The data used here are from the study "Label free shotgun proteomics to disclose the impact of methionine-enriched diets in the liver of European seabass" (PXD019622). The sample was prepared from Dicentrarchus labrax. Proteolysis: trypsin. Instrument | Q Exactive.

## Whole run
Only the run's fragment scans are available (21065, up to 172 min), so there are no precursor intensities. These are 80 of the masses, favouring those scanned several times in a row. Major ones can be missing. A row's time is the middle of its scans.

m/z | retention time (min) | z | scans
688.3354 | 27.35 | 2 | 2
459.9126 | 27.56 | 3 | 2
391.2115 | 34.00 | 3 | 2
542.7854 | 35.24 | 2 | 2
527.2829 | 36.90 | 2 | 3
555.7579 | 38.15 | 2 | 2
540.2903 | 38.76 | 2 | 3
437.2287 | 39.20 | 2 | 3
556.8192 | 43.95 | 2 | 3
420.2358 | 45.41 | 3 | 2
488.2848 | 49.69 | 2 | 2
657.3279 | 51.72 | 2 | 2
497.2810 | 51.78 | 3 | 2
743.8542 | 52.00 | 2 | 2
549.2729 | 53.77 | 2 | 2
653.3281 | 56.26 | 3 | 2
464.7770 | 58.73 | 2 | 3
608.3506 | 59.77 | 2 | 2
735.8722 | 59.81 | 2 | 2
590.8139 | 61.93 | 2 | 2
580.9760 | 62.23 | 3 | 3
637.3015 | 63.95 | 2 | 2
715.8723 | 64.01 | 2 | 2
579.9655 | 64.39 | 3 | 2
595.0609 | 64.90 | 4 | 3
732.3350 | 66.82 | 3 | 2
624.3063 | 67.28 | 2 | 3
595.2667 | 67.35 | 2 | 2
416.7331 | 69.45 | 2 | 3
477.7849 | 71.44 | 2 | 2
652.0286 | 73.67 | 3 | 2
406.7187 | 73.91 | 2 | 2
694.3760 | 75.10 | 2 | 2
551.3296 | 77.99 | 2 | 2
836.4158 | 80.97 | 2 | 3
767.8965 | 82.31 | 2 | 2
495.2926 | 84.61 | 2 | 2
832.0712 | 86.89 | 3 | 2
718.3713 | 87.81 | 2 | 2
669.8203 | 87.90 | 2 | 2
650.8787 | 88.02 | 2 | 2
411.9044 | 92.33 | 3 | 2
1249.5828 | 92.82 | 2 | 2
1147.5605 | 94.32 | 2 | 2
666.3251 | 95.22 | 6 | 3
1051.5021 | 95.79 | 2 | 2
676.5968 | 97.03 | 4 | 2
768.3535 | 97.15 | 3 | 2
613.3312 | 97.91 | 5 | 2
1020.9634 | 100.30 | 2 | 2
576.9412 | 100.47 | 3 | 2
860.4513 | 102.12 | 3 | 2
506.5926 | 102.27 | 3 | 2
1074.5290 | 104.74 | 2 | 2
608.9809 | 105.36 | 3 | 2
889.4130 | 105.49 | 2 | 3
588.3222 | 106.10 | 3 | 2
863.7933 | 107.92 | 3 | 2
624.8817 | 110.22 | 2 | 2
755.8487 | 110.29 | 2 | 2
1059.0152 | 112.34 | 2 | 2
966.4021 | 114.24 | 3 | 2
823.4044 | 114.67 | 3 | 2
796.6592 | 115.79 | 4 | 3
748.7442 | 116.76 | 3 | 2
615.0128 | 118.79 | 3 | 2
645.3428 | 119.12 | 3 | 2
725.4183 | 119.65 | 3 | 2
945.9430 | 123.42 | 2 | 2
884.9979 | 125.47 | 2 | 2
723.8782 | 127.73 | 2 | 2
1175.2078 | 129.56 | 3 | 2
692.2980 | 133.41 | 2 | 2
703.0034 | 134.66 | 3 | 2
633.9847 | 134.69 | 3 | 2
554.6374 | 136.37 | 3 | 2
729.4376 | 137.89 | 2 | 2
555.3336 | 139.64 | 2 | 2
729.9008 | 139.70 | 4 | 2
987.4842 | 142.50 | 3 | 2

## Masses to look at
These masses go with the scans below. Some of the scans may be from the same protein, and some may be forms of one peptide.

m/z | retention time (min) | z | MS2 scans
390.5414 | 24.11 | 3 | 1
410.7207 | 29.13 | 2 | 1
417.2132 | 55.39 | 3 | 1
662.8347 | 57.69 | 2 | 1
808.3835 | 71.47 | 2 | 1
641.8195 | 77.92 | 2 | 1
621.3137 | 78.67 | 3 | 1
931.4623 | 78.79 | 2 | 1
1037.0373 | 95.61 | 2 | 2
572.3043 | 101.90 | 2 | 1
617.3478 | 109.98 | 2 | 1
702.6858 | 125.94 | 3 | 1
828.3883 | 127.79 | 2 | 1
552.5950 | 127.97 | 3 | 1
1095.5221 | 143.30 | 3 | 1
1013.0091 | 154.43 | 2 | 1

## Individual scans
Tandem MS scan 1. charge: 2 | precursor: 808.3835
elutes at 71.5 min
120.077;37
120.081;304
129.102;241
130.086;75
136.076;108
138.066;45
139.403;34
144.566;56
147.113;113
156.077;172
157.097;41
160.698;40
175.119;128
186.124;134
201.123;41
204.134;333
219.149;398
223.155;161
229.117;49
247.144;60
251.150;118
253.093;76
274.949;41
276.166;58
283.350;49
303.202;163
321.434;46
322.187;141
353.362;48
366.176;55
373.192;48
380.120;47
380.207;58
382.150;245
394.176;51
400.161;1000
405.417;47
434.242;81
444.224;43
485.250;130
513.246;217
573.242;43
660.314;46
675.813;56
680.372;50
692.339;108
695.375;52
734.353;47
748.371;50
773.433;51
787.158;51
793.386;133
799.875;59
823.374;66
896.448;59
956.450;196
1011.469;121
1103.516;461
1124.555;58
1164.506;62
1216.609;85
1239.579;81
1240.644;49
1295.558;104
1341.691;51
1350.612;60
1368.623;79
Labelled peaks:
  147.113 y1
  204.134 y2
  303.202 y3
  434.242 y4
  692.339 y7
  793.386 y8
  956.450 y9
  1103.516 y10
  1216.609 y11
  400.161 b3
  513.246 b4
  660.314 b5
  823.374 b6
  129.102 y1-H2O
  130.086 y1-NH3
  186.124 y2-H2O
  382.150 b3-H2O
  1164.506 b10-H2O
  1295.558 b11-H2O
  485.250 a4
  799.875 p-NH3 2+
  157.097 int(VG)
  223.155 int(HI-CO)
  251.150 int(HI)
  253.093 int(DH)
  366.176 int(DHI)
  120.081 F immonium
  136.076 Y immonium
Matches:
#1 FDHIFYTGNSMVGK: confident
Source protein: Aldehyde dehydrogenase (aldh3a2b, A0A8C4D9G3)

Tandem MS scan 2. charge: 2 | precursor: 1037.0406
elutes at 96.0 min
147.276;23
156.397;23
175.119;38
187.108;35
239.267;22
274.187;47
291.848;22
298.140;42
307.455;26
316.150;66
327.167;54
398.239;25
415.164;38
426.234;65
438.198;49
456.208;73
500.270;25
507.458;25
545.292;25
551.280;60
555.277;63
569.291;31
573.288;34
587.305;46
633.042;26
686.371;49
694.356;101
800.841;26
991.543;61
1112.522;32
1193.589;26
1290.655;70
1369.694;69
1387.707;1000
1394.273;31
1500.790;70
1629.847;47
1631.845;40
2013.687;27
Labelled peaks:
  175.119 y1
  991.543 y9
  1193.589 y11
  1290.655 y12
  1387.707 y13
  694.356 y13 2+
  1500.790 y14
  1629.847 y15
  573.288 b6
  686.371 b7
  1369.694 y13-H2O
  327.167 b4-H2O
  426.234 b5-H2O
  555.277 b6-H2O
  545.292 a6
  187.108 int(VS)
  298.140 int(SVE-H2O)
  316.150 int(SVE)
Matches:
#1 TGVSVEIPPSDSSSETVILR: fairly confident
Source protein: Vigilin (hdlbpa, A0A8C4IMB9)

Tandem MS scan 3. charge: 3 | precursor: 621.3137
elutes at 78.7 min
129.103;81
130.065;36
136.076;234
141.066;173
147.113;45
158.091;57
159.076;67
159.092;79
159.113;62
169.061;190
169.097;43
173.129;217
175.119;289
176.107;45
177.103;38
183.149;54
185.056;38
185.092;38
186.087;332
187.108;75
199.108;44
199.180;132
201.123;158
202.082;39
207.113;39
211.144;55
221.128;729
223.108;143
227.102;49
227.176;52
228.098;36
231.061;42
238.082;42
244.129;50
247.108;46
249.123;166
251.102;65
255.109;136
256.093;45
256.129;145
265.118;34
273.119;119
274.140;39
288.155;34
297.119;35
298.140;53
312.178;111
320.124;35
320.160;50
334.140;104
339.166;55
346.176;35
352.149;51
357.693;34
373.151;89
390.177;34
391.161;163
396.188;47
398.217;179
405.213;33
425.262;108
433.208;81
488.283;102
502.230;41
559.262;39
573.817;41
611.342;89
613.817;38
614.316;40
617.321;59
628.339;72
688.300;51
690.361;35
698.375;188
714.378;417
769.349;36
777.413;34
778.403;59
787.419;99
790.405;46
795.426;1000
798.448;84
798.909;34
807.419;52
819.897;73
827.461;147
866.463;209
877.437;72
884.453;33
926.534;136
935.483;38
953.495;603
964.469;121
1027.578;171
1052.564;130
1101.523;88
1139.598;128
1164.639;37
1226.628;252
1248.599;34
Labelled peaks:
  175.119 y1
  312.178 y2
  425.262 y3
  611.342 y4
  698.375 y5
  795.426 y6
  398.217 y6 2+
  866.463 y7
  953.495 y8
  1052.564 y9
  1139.598 y10
  1226.628 y11
  613.817 y11 2+
  186.087 b2
  273.119 b3
  777.413 y6-H2O
  778.403 y6-NH3
  935.483 y8-H2O
  169.061 b2-NH3
  255.109 b3-H2O
  256.093 b3-NH3
  158.091 a2
  141.066 int(SA-H2O)
  159.076 int(SA)
  159.113 int(VS-CO)
  169.097 int(AP)
  173.129 int(TV-CO)
  185.092 int(PS)
  187.108 int(VS)
  201.123 int(TV)
  202.082 int(NS)
  223.108 int(SY-CO)
  247.108 int(YT-H2O)
  251.102 int(SY)
  256.129 int(SAP)
  265.118 int(YT)
  274.140 int(VSS)
  288.155 int(TVS)
  334.140 int(SYT-H2O)
  352.149 int(SYT)
  136.076 Y immonium
  159.092 W immonium
  614.316 y11 2+ M+1
Matches:
#1 ANSYTVSSVSAPSWLHR: confident
Source protein: Vigilin (hdlbpa, A0A8C4IMB9)

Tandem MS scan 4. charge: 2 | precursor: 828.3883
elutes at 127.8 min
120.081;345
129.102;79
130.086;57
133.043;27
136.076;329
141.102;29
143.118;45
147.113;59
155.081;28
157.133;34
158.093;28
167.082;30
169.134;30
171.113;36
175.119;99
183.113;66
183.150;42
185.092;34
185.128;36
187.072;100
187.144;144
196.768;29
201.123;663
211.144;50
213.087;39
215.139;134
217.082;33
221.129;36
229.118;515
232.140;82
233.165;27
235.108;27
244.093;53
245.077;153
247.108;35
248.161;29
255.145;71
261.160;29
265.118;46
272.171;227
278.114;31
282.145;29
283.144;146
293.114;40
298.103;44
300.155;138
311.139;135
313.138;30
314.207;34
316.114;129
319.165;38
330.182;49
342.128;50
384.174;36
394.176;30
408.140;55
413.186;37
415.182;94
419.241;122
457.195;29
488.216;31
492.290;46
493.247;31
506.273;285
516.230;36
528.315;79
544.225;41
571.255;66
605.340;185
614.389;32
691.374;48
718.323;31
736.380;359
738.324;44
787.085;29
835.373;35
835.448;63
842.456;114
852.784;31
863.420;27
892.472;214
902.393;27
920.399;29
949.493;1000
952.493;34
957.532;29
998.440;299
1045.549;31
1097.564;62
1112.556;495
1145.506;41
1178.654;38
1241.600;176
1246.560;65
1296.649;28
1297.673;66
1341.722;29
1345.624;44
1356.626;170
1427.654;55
Labelled peaks:
  175.119 y1
  272.171 y2
  419.241 y3
  506.273 y4
  605.340 y5
  736.380 y6
  835.448 y7
  892.472 y8
  949.493 y9
  1112.556 y10
  1241.600 y11
  1356.626 y12
  1427.654 y13
  229.118 b2
  300.155 b3
  415.182 b4
  544.225 b5
  920.399 b9
  158.093 y1-NH3
  255.145 y2-NH3
  282.145 b3-H2O
  902.393 b9-H2O
  201.123 a2
  516.230 a5
  157.133 int(LA-CO)
  185.128 int(LA)
  187.072 int(AD)
  217.082 int(DE-CO)
  235.108 int(SF)
  245.077 int(DE)
  265.118 int(EY-CO)
  278.114 int(YGG)
  293.114 int(EY)
  298.103 int(ADE-H2O)
  316.114 int(ADE)
  330.182 int(VMV)
  408.140 int(DEY)
  120.081 F immonium
  136.076 Y immonium
Matches:
#1 DLADEYGGVMVSFPR: confident
Source protein: Vigilin (hdlbpa, A0A8C4IMB9)

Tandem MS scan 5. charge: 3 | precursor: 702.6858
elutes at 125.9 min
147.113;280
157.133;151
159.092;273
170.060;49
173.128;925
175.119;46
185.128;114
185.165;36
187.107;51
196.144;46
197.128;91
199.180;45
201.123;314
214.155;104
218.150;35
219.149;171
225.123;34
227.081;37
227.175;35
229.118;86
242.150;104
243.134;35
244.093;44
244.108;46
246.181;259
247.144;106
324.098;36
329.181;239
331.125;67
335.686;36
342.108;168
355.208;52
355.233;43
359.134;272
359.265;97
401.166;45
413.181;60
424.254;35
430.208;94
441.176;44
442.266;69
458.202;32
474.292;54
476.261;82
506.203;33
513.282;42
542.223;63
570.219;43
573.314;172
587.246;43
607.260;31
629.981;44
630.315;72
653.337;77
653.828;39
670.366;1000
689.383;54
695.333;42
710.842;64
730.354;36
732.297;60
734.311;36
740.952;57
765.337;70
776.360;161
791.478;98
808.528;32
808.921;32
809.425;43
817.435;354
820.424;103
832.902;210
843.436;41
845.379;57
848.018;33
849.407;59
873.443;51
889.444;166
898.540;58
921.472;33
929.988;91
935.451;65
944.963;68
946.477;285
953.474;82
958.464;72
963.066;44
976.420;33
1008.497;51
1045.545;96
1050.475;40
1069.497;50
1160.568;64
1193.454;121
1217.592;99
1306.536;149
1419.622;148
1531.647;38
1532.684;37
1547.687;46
Labelled peaks:
  147.113 y1
  246.181 y2
  359.265 y3
  474.292 y4
  689.383 y6
  820.424 y7
  935.451 y8
  1050.475 y9
  710.842 y12 2+
  776.360 y13 2+
  832.902 y14 2+
  889.444 y15 2+
  953.474 y16 2+
  201.123 b2
  329.181 b3
  442.266 b4
  944.963 y16-NH3 2+
  424.254 b4-H2O
  173.128 a2
  331.125 int(SQD)
  355.233 int(LQL)
Matches:
#1 SLQLLMDRVDDMSQDIVK: fairly confident
Source protein: Eukaryotic translation initiation factor 3 subunit H (EIF3H, A0A8C4I728)
Probably co-isolated: WGDVEFPPPFGR, 2+, precursor 702.34. Ions: y1 175.119, b2 244.108, b3 359.134, b4 458.202, y4 476.261, y5 573.314, b5 587.246, y6 670.366, b6 734.311, y7 817.435, y8 946.477, y9 1045.545, y10 1160.568, y11 1217.592

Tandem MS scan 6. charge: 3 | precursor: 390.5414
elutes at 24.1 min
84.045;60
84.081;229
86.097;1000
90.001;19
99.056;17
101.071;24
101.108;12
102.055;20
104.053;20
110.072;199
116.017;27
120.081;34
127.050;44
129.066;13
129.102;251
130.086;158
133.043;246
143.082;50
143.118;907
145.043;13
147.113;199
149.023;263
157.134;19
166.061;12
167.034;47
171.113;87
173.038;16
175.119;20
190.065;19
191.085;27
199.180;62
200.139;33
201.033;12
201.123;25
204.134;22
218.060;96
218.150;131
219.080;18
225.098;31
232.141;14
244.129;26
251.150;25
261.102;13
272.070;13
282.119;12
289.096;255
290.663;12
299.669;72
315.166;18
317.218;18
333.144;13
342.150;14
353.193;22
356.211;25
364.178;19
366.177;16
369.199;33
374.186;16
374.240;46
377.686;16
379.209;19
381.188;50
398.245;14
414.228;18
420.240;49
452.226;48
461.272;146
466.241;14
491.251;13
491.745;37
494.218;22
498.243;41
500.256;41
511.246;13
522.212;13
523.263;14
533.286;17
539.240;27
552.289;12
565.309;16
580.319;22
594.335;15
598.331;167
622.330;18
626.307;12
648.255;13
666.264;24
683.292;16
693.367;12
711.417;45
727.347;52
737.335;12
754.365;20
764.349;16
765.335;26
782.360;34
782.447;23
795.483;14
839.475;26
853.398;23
Labelled peaks:
  147.113 y1
  218.150 y2
  317.218 y3
  374.240 y4
  461.272 y5
  598.331 y6
  299.669 y6 2+
  711.417 y7
  356.211 y7 2+
  782.447 y8
  839.475 y9
  420.240 y9 2+
  500.256 y10 2+
  171.113 b2
  853.398 b9
  129.102 y1-H2O
  130.086 y1-NH3
  200.139 y2-H2O
  201.123 y2-NH3
  580.319 y6-H2O
  290.663 y6-H2O 2+
  491.251 y10-H2O 2+
  491.745 y10-NH3 2+
  143.118 a2
  101.071 int(GA-CO)
  129.066 int(GA)
  190.065 int(C(cam)G-CO)
  218.060 int(C(cam)G)
  225.098 int(HS)
  244.129 int(SGV)
  251.150 int(IH)
  282.119 int(HSG)
  289.096 int(C(cam)GA)
  315.166 int(SGVA)
  379.209 int(GAIH)
  381.188 int(HSGV)
  84.081 K-NH3 immonium
  86.097 L/I immonium
  101.108 K immonium
  110.072 H immonium
  133.043 C(cam) immonium
Matches:
#1 GLC(cam)GAIHSGVAK: confident
Source protein: ATP synthase subunit gamma (atp5f1c, A0A8C4IM61)

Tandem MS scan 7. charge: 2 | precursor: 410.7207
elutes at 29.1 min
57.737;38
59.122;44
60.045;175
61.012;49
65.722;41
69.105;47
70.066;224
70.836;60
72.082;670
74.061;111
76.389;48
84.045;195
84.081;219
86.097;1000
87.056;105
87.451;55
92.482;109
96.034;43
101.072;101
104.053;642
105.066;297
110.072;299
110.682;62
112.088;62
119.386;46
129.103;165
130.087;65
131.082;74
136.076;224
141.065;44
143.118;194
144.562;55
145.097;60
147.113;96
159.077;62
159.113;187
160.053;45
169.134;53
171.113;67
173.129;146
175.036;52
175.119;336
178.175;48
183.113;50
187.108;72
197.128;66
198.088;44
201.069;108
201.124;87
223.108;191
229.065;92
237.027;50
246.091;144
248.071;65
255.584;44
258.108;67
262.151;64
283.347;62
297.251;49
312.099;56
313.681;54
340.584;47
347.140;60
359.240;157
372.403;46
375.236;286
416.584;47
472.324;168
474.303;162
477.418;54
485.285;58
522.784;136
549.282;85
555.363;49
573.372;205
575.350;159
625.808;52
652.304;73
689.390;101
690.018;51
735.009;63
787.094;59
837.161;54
Labelled peaks:
  175.119 y1
  262.151 y2
  375.236 y3
  474.303 y4
  575.350 y5
  689.390 y6
  246.091 b2
  347.140 b3
  229.065 b2-NH3
  60.045 S immonium
  72.082 V immonium
  74.061 T immonium
  86.097 L/I immonium
  87.056 N immonium
  104.053 M immonium
  112.088 R-NH3 immonium
Matches:
#1 MNTVLSR: confident
Source protein: Signal peptidase complex subunit 3 (spcs3, A0A8C4EYU1)

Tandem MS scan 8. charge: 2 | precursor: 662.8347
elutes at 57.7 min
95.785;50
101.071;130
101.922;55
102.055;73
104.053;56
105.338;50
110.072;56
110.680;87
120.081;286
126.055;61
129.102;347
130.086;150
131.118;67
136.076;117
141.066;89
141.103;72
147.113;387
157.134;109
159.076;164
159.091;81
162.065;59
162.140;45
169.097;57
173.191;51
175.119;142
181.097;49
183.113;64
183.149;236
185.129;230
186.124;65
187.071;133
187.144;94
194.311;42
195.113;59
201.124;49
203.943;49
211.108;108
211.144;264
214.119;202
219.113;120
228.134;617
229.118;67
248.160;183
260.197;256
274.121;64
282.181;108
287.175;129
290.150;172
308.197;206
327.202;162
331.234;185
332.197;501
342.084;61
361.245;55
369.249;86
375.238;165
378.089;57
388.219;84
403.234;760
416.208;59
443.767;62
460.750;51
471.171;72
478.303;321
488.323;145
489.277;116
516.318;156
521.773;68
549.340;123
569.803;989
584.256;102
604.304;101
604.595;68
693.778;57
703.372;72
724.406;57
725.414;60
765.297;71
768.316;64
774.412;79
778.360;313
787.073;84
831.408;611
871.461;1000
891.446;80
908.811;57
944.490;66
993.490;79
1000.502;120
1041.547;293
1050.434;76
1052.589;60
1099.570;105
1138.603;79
Labelled peaks:
  147.113 y1
  248.160 y2
  361.245 y3
  831.408 y7
  416.208 y7 2+
  944.490 y8
  1041.547 y9
  1138.603 y10
  569.803 y10 2+
  187.071 b2
  129.102 y1-H2O
  130.086 y1-NH3
  159.076 a2
  308.197 int(PPL)
  471.171 int(PEED)
  584.256 int(PEEDI)
  102.055 E immonium
Matches:
#1 GEPPLPEEDITK: confident
Source protein: Eukaryotic translation initiation factor 3 subunit H (EIF3H, A0A8C4I728)

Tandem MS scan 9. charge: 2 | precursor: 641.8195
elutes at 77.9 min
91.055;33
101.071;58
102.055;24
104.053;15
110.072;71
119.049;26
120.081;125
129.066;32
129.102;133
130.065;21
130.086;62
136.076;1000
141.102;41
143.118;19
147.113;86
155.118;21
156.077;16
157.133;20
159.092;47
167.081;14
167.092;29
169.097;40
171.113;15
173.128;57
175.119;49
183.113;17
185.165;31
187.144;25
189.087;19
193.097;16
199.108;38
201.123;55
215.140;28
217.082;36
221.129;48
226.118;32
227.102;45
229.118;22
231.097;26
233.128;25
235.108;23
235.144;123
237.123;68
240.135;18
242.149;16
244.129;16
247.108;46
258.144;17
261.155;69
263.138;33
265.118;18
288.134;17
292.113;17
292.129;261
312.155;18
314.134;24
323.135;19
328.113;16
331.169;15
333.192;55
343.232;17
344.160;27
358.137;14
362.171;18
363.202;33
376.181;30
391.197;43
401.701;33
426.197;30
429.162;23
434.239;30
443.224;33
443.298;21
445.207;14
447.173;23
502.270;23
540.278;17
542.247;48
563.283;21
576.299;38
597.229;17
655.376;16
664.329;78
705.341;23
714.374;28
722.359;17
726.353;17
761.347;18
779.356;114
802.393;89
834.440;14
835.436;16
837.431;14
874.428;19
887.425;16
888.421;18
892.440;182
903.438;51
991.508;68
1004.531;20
Labelled peaks:
  147.113 y1
  333.192 y2
  434.239 y3
  563.283 y4
  664.329 y5
  779.356 y6
  892.440 y7
  991.508 y8
  129.066 b2
  292.129 b3
  391.197 b4
  129.102 y1-H2O
  130.086 y1-NH3
  761.347 y6-H2O
  874.428 y7-H2O
  101.071 a2
  363.202 a4
  189.087 int(DT-CO)
  201.123 int(ID-CO)
  217.082 int(DT)
  229.118 int(ID)
  231.097 int(TE)
  235.108 int(AY)
  235.144 int(YV-CO)
  263.138 int(YV)
  288.134 int(TW)
  447.173 int(DTET)
  102.055 E immonium
  136.076 Y immonium
  159.092 W immonium
Matches:
#1 GAYVIDTETWK: confident
Source protein: Perforin-1 (A0A8P4GKK8)

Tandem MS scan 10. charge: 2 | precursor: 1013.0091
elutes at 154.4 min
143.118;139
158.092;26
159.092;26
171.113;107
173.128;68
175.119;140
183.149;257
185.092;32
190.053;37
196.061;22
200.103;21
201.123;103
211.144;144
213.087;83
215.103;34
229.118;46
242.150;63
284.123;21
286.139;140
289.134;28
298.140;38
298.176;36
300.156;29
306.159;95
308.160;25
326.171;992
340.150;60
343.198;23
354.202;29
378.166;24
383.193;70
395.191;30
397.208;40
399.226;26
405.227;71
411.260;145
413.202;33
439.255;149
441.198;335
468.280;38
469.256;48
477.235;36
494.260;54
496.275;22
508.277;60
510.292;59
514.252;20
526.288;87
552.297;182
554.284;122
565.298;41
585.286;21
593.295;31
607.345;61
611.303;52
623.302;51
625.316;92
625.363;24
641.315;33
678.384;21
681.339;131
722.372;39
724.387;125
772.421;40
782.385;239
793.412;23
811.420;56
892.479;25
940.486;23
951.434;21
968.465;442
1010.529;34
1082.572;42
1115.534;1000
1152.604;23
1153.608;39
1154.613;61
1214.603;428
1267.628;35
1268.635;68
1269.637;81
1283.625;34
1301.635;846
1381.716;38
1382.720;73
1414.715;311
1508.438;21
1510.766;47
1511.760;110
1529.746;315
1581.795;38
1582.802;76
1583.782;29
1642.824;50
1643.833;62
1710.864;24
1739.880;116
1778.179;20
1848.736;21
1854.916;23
Labelled peaks:
  175.119 y1
  306.159 y2
  405.227 y3
  552.297 y4
  681.339 y5
  782.385 y6
  968.465 y7
  1115.534 y8
  1214.603 y9
  1301.635 y10
  1414.715 y11
  1529.746 y12
  1642.824 y13
  1739.880 y14
  1854.916 y15
  171.113 b2
  286.139 b3
  383.193 b4
  496.275 b5
  611.303 b6
  724.387 b7
  811.420 b8
  158.092 y1-NH3
  289.134 y2-NH3
  951.434 y7-NH3
  1283.625 y10-H2O
  593.295 b6-H2O
  793.412 b8-H2O
  892.479 b9-H2O
  143.118 a2
  468.280 a5
  183.149 int(PL-CO)
  185.092 int(DP-CO)
  211.144 int(PL)
  213.087 int(DP)
  215.103 int(VD)
  229.118 int(LD)
  326.171 int(DPL)
  378.166 int(TEF)
  439.255 int(PLDL)
  441.198 int(DPLD)
  477.235 int(TEFV)
  526.288 int(PLDLS)
  159.092 W immonium
  1643.833 y13 M+1
Matches:
#1 AVDPLDLSVFWTEFVMR: confident
Source protein: glucuronosyltransferase (LOC127363941, A0A8P4GFE8)
Probably co-isolated: TVIQAEIDAAAELIDFFR, 2+, precursor 1011.53. Ions: b2 201.123, y3 469.256, y8 1010.529, y10 1152.604, y11 1267.628

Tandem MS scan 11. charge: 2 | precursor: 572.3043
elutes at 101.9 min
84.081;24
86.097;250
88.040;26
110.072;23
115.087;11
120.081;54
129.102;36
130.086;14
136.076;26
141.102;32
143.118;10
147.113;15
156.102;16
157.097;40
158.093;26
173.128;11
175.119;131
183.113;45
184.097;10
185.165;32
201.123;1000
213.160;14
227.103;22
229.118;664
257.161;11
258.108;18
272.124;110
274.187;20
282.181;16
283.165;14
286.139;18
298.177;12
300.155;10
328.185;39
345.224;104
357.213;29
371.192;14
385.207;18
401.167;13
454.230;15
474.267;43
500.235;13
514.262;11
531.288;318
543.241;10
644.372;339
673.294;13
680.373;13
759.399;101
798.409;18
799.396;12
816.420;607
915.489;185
Labelled peaks:
  175.119 y1
  274.187 y2
  345.224 y3
  474.267 y4
  531.288 y5
  644.372 y6
  759.399 y7
  816.420 y8
  915.489 y9
  229.118 b2
  328.185 b3
  385.207 b4
  500.235 b5
  158.093 y1-NH3
  257.161 y2-NH3
  514.262 y5-NH3
  798.409 y8-H2O
  88.040 a1
  201.123 a2
  357.213 a4
  129.102 int(VG-CO)
  157.097 int(VG)
  185.165 int(LV-CO)
  213.160 int(LV)
  258.108 int(GEA)
  272.124 int(VGD)
  286.139 int(GDL)
  300.155 int(LGE)
  371.192 int(LGEA)
  86.097 L/I immonium
Matches:
#1 DLVGDLGEAVR: confident
Source protein: Alpha-L-fucosidase (LOC127357702, A0A8C4H0D8)

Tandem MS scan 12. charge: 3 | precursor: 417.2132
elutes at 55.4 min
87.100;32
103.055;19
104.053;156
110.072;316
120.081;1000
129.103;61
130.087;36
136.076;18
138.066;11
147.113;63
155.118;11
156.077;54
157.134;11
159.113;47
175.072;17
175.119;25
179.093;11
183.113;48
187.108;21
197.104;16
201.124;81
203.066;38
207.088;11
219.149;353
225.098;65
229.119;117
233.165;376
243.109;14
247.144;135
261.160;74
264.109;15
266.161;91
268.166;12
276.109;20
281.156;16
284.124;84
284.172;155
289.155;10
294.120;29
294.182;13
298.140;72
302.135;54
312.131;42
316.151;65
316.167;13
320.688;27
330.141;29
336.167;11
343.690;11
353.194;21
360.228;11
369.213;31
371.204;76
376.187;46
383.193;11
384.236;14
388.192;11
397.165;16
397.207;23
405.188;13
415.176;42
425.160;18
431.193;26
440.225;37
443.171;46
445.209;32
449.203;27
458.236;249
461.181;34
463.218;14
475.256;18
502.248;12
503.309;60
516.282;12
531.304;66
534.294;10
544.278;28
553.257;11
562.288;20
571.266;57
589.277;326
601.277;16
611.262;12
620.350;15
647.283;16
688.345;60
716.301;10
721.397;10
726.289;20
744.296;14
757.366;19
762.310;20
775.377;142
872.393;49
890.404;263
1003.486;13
Labelled peaks:
  147.113 y1
  284.172 y2
  371.204 y3
  458.236 y4
  589.277 y5
  688.345 y6
  775.377 y7
  388.192 y7 2+
  890.404 y8
  1003.486 y9
  502.248 y9 2+
  247.144 b2
  360.228 b3
  475.256 b4
  562.288 b5
  129.103 y1-H2O
  130.087 y1-NH3
  266.161 y2-H2O
  353.194 y3-H2O
  440.225 y4-H2O
  571.266 y5-H2O
  336.167 y6-NH3 2+
  757.366 y7-H2O
  872.393 y8-H2O
  544.278 b5-H2O
  219.149 a2
  534.294 a5
  159.113 int(SV-CO)
  175.072 int(SS)
  187.108 int(SV)
  197.104 int(SH-CO)
  201.124 int(ID-CO)
  203.066 int(DS)
  207.088 int(SH-H2O)
  225.098 int(SH)
  229.119 int(ID)
  233.165 int(FI-CO)
  261.160 int(FI)
  284.124 int(DSV-H2O)
  294.120 int(SSH-H2O)
  298.140 int(IDS-H2O)
  302.135 int(DSV)
  312.131 int(SSH)
  316.151 int(IDS)
  376.187 int(FID)
  443.171 int(MSSH)
  463.218 int(FIDS)
  104.053 M immonium
  110.072 H immonium
  120.081 F immonium
Matches:
#1 VFIDSVMSSHK: confident
Source protein: glucuronosyltransferase (LOC127363941, A0A8P4GFE8)

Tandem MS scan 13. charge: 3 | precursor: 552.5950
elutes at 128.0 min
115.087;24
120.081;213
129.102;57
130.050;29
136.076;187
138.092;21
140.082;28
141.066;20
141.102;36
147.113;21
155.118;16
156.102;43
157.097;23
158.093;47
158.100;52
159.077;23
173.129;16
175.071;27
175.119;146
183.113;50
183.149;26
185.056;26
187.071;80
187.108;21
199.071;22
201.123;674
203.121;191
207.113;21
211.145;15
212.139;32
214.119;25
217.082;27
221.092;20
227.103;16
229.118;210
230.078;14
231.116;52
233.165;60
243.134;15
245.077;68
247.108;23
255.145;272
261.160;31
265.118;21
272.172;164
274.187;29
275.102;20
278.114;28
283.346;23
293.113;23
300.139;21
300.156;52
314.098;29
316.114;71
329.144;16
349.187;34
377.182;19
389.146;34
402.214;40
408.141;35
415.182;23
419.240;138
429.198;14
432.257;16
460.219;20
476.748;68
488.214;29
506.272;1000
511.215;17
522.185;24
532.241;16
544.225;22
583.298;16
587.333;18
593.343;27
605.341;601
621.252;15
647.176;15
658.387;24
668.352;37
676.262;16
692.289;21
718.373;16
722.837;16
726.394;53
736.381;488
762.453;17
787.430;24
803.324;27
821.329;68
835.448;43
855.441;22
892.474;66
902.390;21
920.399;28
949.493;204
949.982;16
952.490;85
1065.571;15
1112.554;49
The same neutral mass as scan 4, in a different charge state and at about the same time. Shared peaks include scan 4's y3, y4, y5, y6, y7, y8, y9 and y10.
Labelled peaks:
  175.119 y1
  272.172 y2
  419.240 y3
  506.272 y4
  605.341 y5
  736.381 y6
  835.448 y7
  892.474 y8
  949.493 y9
  1112.554 y10
  229.118 b2
  300.156 b3
  415.182 b4
  544.225 b5
  821.329 b8
  920.399 b9
  158.093 y1-NH3
  255.145 y2-NH3
  402.214 y3-NH3
  587.333 y5-H2O
  718.373 y6-H2O
  803.324 b8-H2O
  902.390 b9-H2O
  201.123 a2
  129.102 int(GV-CO)
  157.097 int(GV)
  159.077 int(AD-CO)
  187.071 int(AD)
  187.108 int(VS)
  203.121 int(VM-CO)
  214.119 int(GGV)
  217.082 int(DE-CO)
  221.092 int(YG)
  231.116 int(VM)
  245.077 int(DE)
  265.118 int(EY-CO)
  275.102 int(EY-H2O)
  278.114 int(YGG)
  293.113 int(EY)
  316.114 int(ADE)
  377.182 int(YGGV)
  408.141 int(DEY)
  429.198 int(LADE)
  120.081 F immonium
  136.076 Y immonium
Matches:
#1 DLADEYGGVMVSFPR: confident
Source protein: Vigilin (hdlbpa, A0A8C4IMB9)

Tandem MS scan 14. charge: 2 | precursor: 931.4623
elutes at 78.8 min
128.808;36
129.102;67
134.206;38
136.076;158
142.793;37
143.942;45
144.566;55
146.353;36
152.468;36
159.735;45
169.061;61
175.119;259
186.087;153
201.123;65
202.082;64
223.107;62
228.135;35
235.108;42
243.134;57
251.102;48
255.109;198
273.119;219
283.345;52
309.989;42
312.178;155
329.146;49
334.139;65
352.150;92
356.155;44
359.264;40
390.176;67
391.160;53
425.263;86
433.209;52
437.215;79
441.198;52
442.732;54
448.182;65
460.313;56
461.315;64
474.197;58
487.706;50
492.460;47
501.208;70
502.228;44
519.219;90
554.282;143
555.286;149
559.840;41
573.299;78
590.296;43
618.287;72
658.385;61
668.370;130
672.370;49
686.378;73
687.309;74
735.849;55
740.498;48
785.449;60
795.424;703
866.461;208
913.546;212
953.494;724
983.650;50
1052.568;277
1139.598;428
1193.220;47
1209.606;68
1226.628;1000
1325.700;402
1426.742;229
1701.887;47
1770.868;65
Same neutral mass as scan 3, in a different charge state and at about the same time. The peaks in common include that scan's y2, y3, y6, y7, y8, y9, y10 and y11.
Labelled peaks:
  175.119 y1
  312.178 y2
  425.263 y3
  795.424 y6
  866.461 y7
  953.494 y8
  1052.568 y9
  1139.598 y10
  1226.628 y11
  1325.700 y12
  1426.742 y13
  186.087 b2
  273.119 b3
  1209.606 y11-NH3
  169.061 b2-NH3
  255.109 b3-H2O
  519.219 b5-H2O
  618.287 b6-H2O
  201.123 int(TV)
  202.082 int(NS)
  223.107 int(SY-CO)
  251.102 int(SY)
  334.139 int(SYT-H2O)
  352.150 int(SYT)
  136.076 Y immonium
Matches:
#1 ANSYTVSSVSAPSWLHR: confident
Source protein: Vigilin (hdlbpa, A0A8C4IMB9)

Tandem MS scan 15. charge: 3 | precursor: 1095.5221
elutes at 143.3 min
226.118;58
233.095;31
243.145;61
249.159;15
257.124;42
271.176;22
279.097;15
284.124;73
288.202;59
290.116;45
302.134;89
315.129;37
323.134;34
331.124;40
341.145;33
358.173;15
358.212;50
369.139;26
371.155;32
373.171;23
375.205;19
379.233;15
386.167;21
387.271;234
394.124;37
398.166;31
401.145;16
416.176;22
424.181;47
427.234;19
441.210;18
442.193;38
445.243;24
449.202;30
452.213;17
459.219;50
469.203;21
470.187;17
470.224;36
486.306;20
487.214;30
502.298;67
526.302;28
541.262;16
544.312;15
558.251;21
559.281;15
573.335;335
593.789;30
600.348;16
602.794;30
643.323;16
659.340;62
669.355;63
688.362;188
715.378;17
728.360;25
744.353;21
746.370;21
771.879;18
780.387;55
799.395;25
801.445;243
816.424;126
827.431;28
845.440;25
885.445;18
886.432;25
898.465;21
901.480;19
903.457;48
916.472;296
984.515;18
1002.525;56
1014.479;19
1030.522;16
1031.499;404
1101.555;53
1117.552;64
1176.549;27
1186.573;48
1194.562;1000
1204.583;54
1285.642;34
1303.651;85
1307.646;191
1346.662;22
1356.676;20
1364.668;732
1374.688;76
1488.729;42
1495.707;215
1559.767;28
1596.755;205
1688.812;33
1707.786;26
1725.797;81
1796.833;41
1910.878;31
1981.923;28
Labelled peaks:
  288.202 y2
  387.271 y3
  502.298 y4
  573.335 y5
  688.362 y6
  801.445 y7
  916.472 y8
  1031.499 y9
  1194.562 y10
  1307.646 y11
  1364.668 y12
  1495.707 y13
  1596.755 y14
  1725.797 y15
  1796.833 y16
  1910.878 y17
  1981.923 y18
  331.124 b3
  459.219 b4
  669.355 b6
  816.424 b7
  903.457 b8
  1002.525 b9
  1117.552 b10
  559.281 b10 2+
  1204.583 b11
  602.794 b11 2+
  1303.651 b12
  1374.688 b13
  1488.729 b14
  1559.767 b15
  780.387 b15 2+
  1688.812 b16
  271.176 y2-NH3
  898.465 y8-H2O
  1014.479 y9-NH3
  1176.549 y10-H2O
  1346.662 y12-H2O
  1707.786 y15-H2O
  441.210 b4-H2O
  442.193 b4-NH3
  799.395 b7-NH3
  885.445 b8-H2O
  886.432 b8-NH3
  984.515 b9-H2O
  1186.573 b11-H2O
  593.789 b11-H2O 2+
  1285.642 b12-H2O
  643.323 b12-H2O 2+
  1356.676 b13-H2O
  771.879 b15-NH3 2+
  233.095 int(TM)
  243.145 int(NK)
  257.124 int(ANA)
  279.097 int(YD)
  284.124 int(SVD-H2O)
  290.116 int(TMG)
  302.134 int(SVD)
  315.129 int(NAE)
  358.173 int(DNK)
  358.212 int(PLF)
  373.171 int(DSVA)
  386.167 int(ANAE)
  394.124 int(YDD)
  416.176 int(NAET)
  445.243 int(PLFS)
  449.202 int(FSVD)
  486.306 int(KPLF)
  544.312 int(PLFSV)
  659.340 int(PLFSVD)
Matches:
#1 TDNKPLFSVDSVANAETMGIYDDIDADVLR: confident
Source protein: ATP synthase subunit gamma (atp5f1c, A0A8C4IM61)

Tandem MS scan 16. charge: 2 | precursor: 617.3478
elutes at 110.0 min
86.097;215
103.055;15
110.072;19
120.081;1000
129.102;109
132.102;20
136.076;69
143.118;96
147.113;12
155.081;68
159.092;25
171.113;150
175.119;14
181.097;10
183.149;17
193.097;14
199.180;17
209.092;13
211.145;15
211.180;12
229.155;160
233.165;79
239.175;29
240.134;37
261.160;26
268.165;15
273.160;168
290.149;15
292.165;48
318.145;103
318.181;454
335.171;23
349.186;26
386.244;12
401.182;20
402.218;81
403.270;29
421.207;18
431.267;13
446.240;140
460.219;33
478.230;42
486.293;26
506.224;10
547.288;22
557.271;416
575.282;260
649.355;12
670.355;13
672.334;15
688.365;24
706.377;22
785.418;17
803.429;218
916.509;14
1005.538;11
Labelled peaks: nothing assigned
Matches: no confident match

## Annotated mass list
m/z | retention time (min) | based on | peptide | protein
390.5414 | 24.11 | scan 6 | GLC(cam)GAIHSGVAK | atp5f1c
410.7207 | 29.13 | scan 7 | MNTVLSR | spcs3
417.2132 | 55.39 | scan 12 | VFIDSVMSSHK | glucuronosyltransferase (A0A8P4GFE8)
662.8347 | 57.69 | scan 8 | GEPPLPEEDITK | EIF3H
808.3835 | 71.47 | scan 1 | FDHIFYTGNSMVGK | aldh3a2b
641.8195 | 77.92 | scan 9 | GAYVIDTETWK | Perforin-1 (A0A8P4GKK8)
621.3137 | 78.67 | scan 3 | ANSYTVSSVSAPSWLHR | hdlbpa
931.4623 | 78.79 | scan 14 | ANSYTVSSVSAPSWLHR | hdlbpa
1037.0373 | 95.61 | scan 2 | TGVSVEIPPSDSSSETVILR | hdlbpa
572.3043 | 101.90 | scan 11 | DLVGDLGEAVR | Alpha-L-fucosidase (A0A8C4H0D8)
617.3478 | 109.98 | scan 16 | unlabelled | -
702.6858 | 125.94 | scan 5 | SLQLLMDRVDDMSQDIVK | EIF3H
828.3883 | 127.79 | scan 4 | DLADEYGGVMVSFPR | hdlbpa
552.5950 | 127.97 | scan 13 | DLADEYGGVMVSFPR | hdlbpa
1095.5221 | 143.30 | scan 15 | TDNKPLFSVDSVANAETMGIYDDIDADVLR | atp5f1c
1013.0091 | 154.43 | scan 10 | AVDPLDLSVFWTEFVMR | glucuronosyltransferase (A0A8P4GFE8)

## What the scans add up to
- Scans 2, 3, 4, 13 and 14: 3 peptides of Vigilin (hdlbpa, A0A8C4IMB9). These scans cover residues 323-342, 359-375 and 823-837 of its 1280 residues.
- Scans 5 and 8: 2 peptides of Eukaryotic translation initiation factor 3 subunit H (EIF3H, A0A8C4I728). These scans cover residues 232-249 and 282-293 of its 341 residues.
- Scans 6 and 15: 2 peptides of ATP synthase subunit gamma (atp5f1c, A0A8C4IM61). These scans cover residues 97-108 and 194-223 of its 294 residues.
- Scans 10 and 12: 2 peptides of glucuronosyltransferase (LOC127363941, A0A8P4GFE8). These scans cover residues 120-130 and 484-500 of its 557 residues.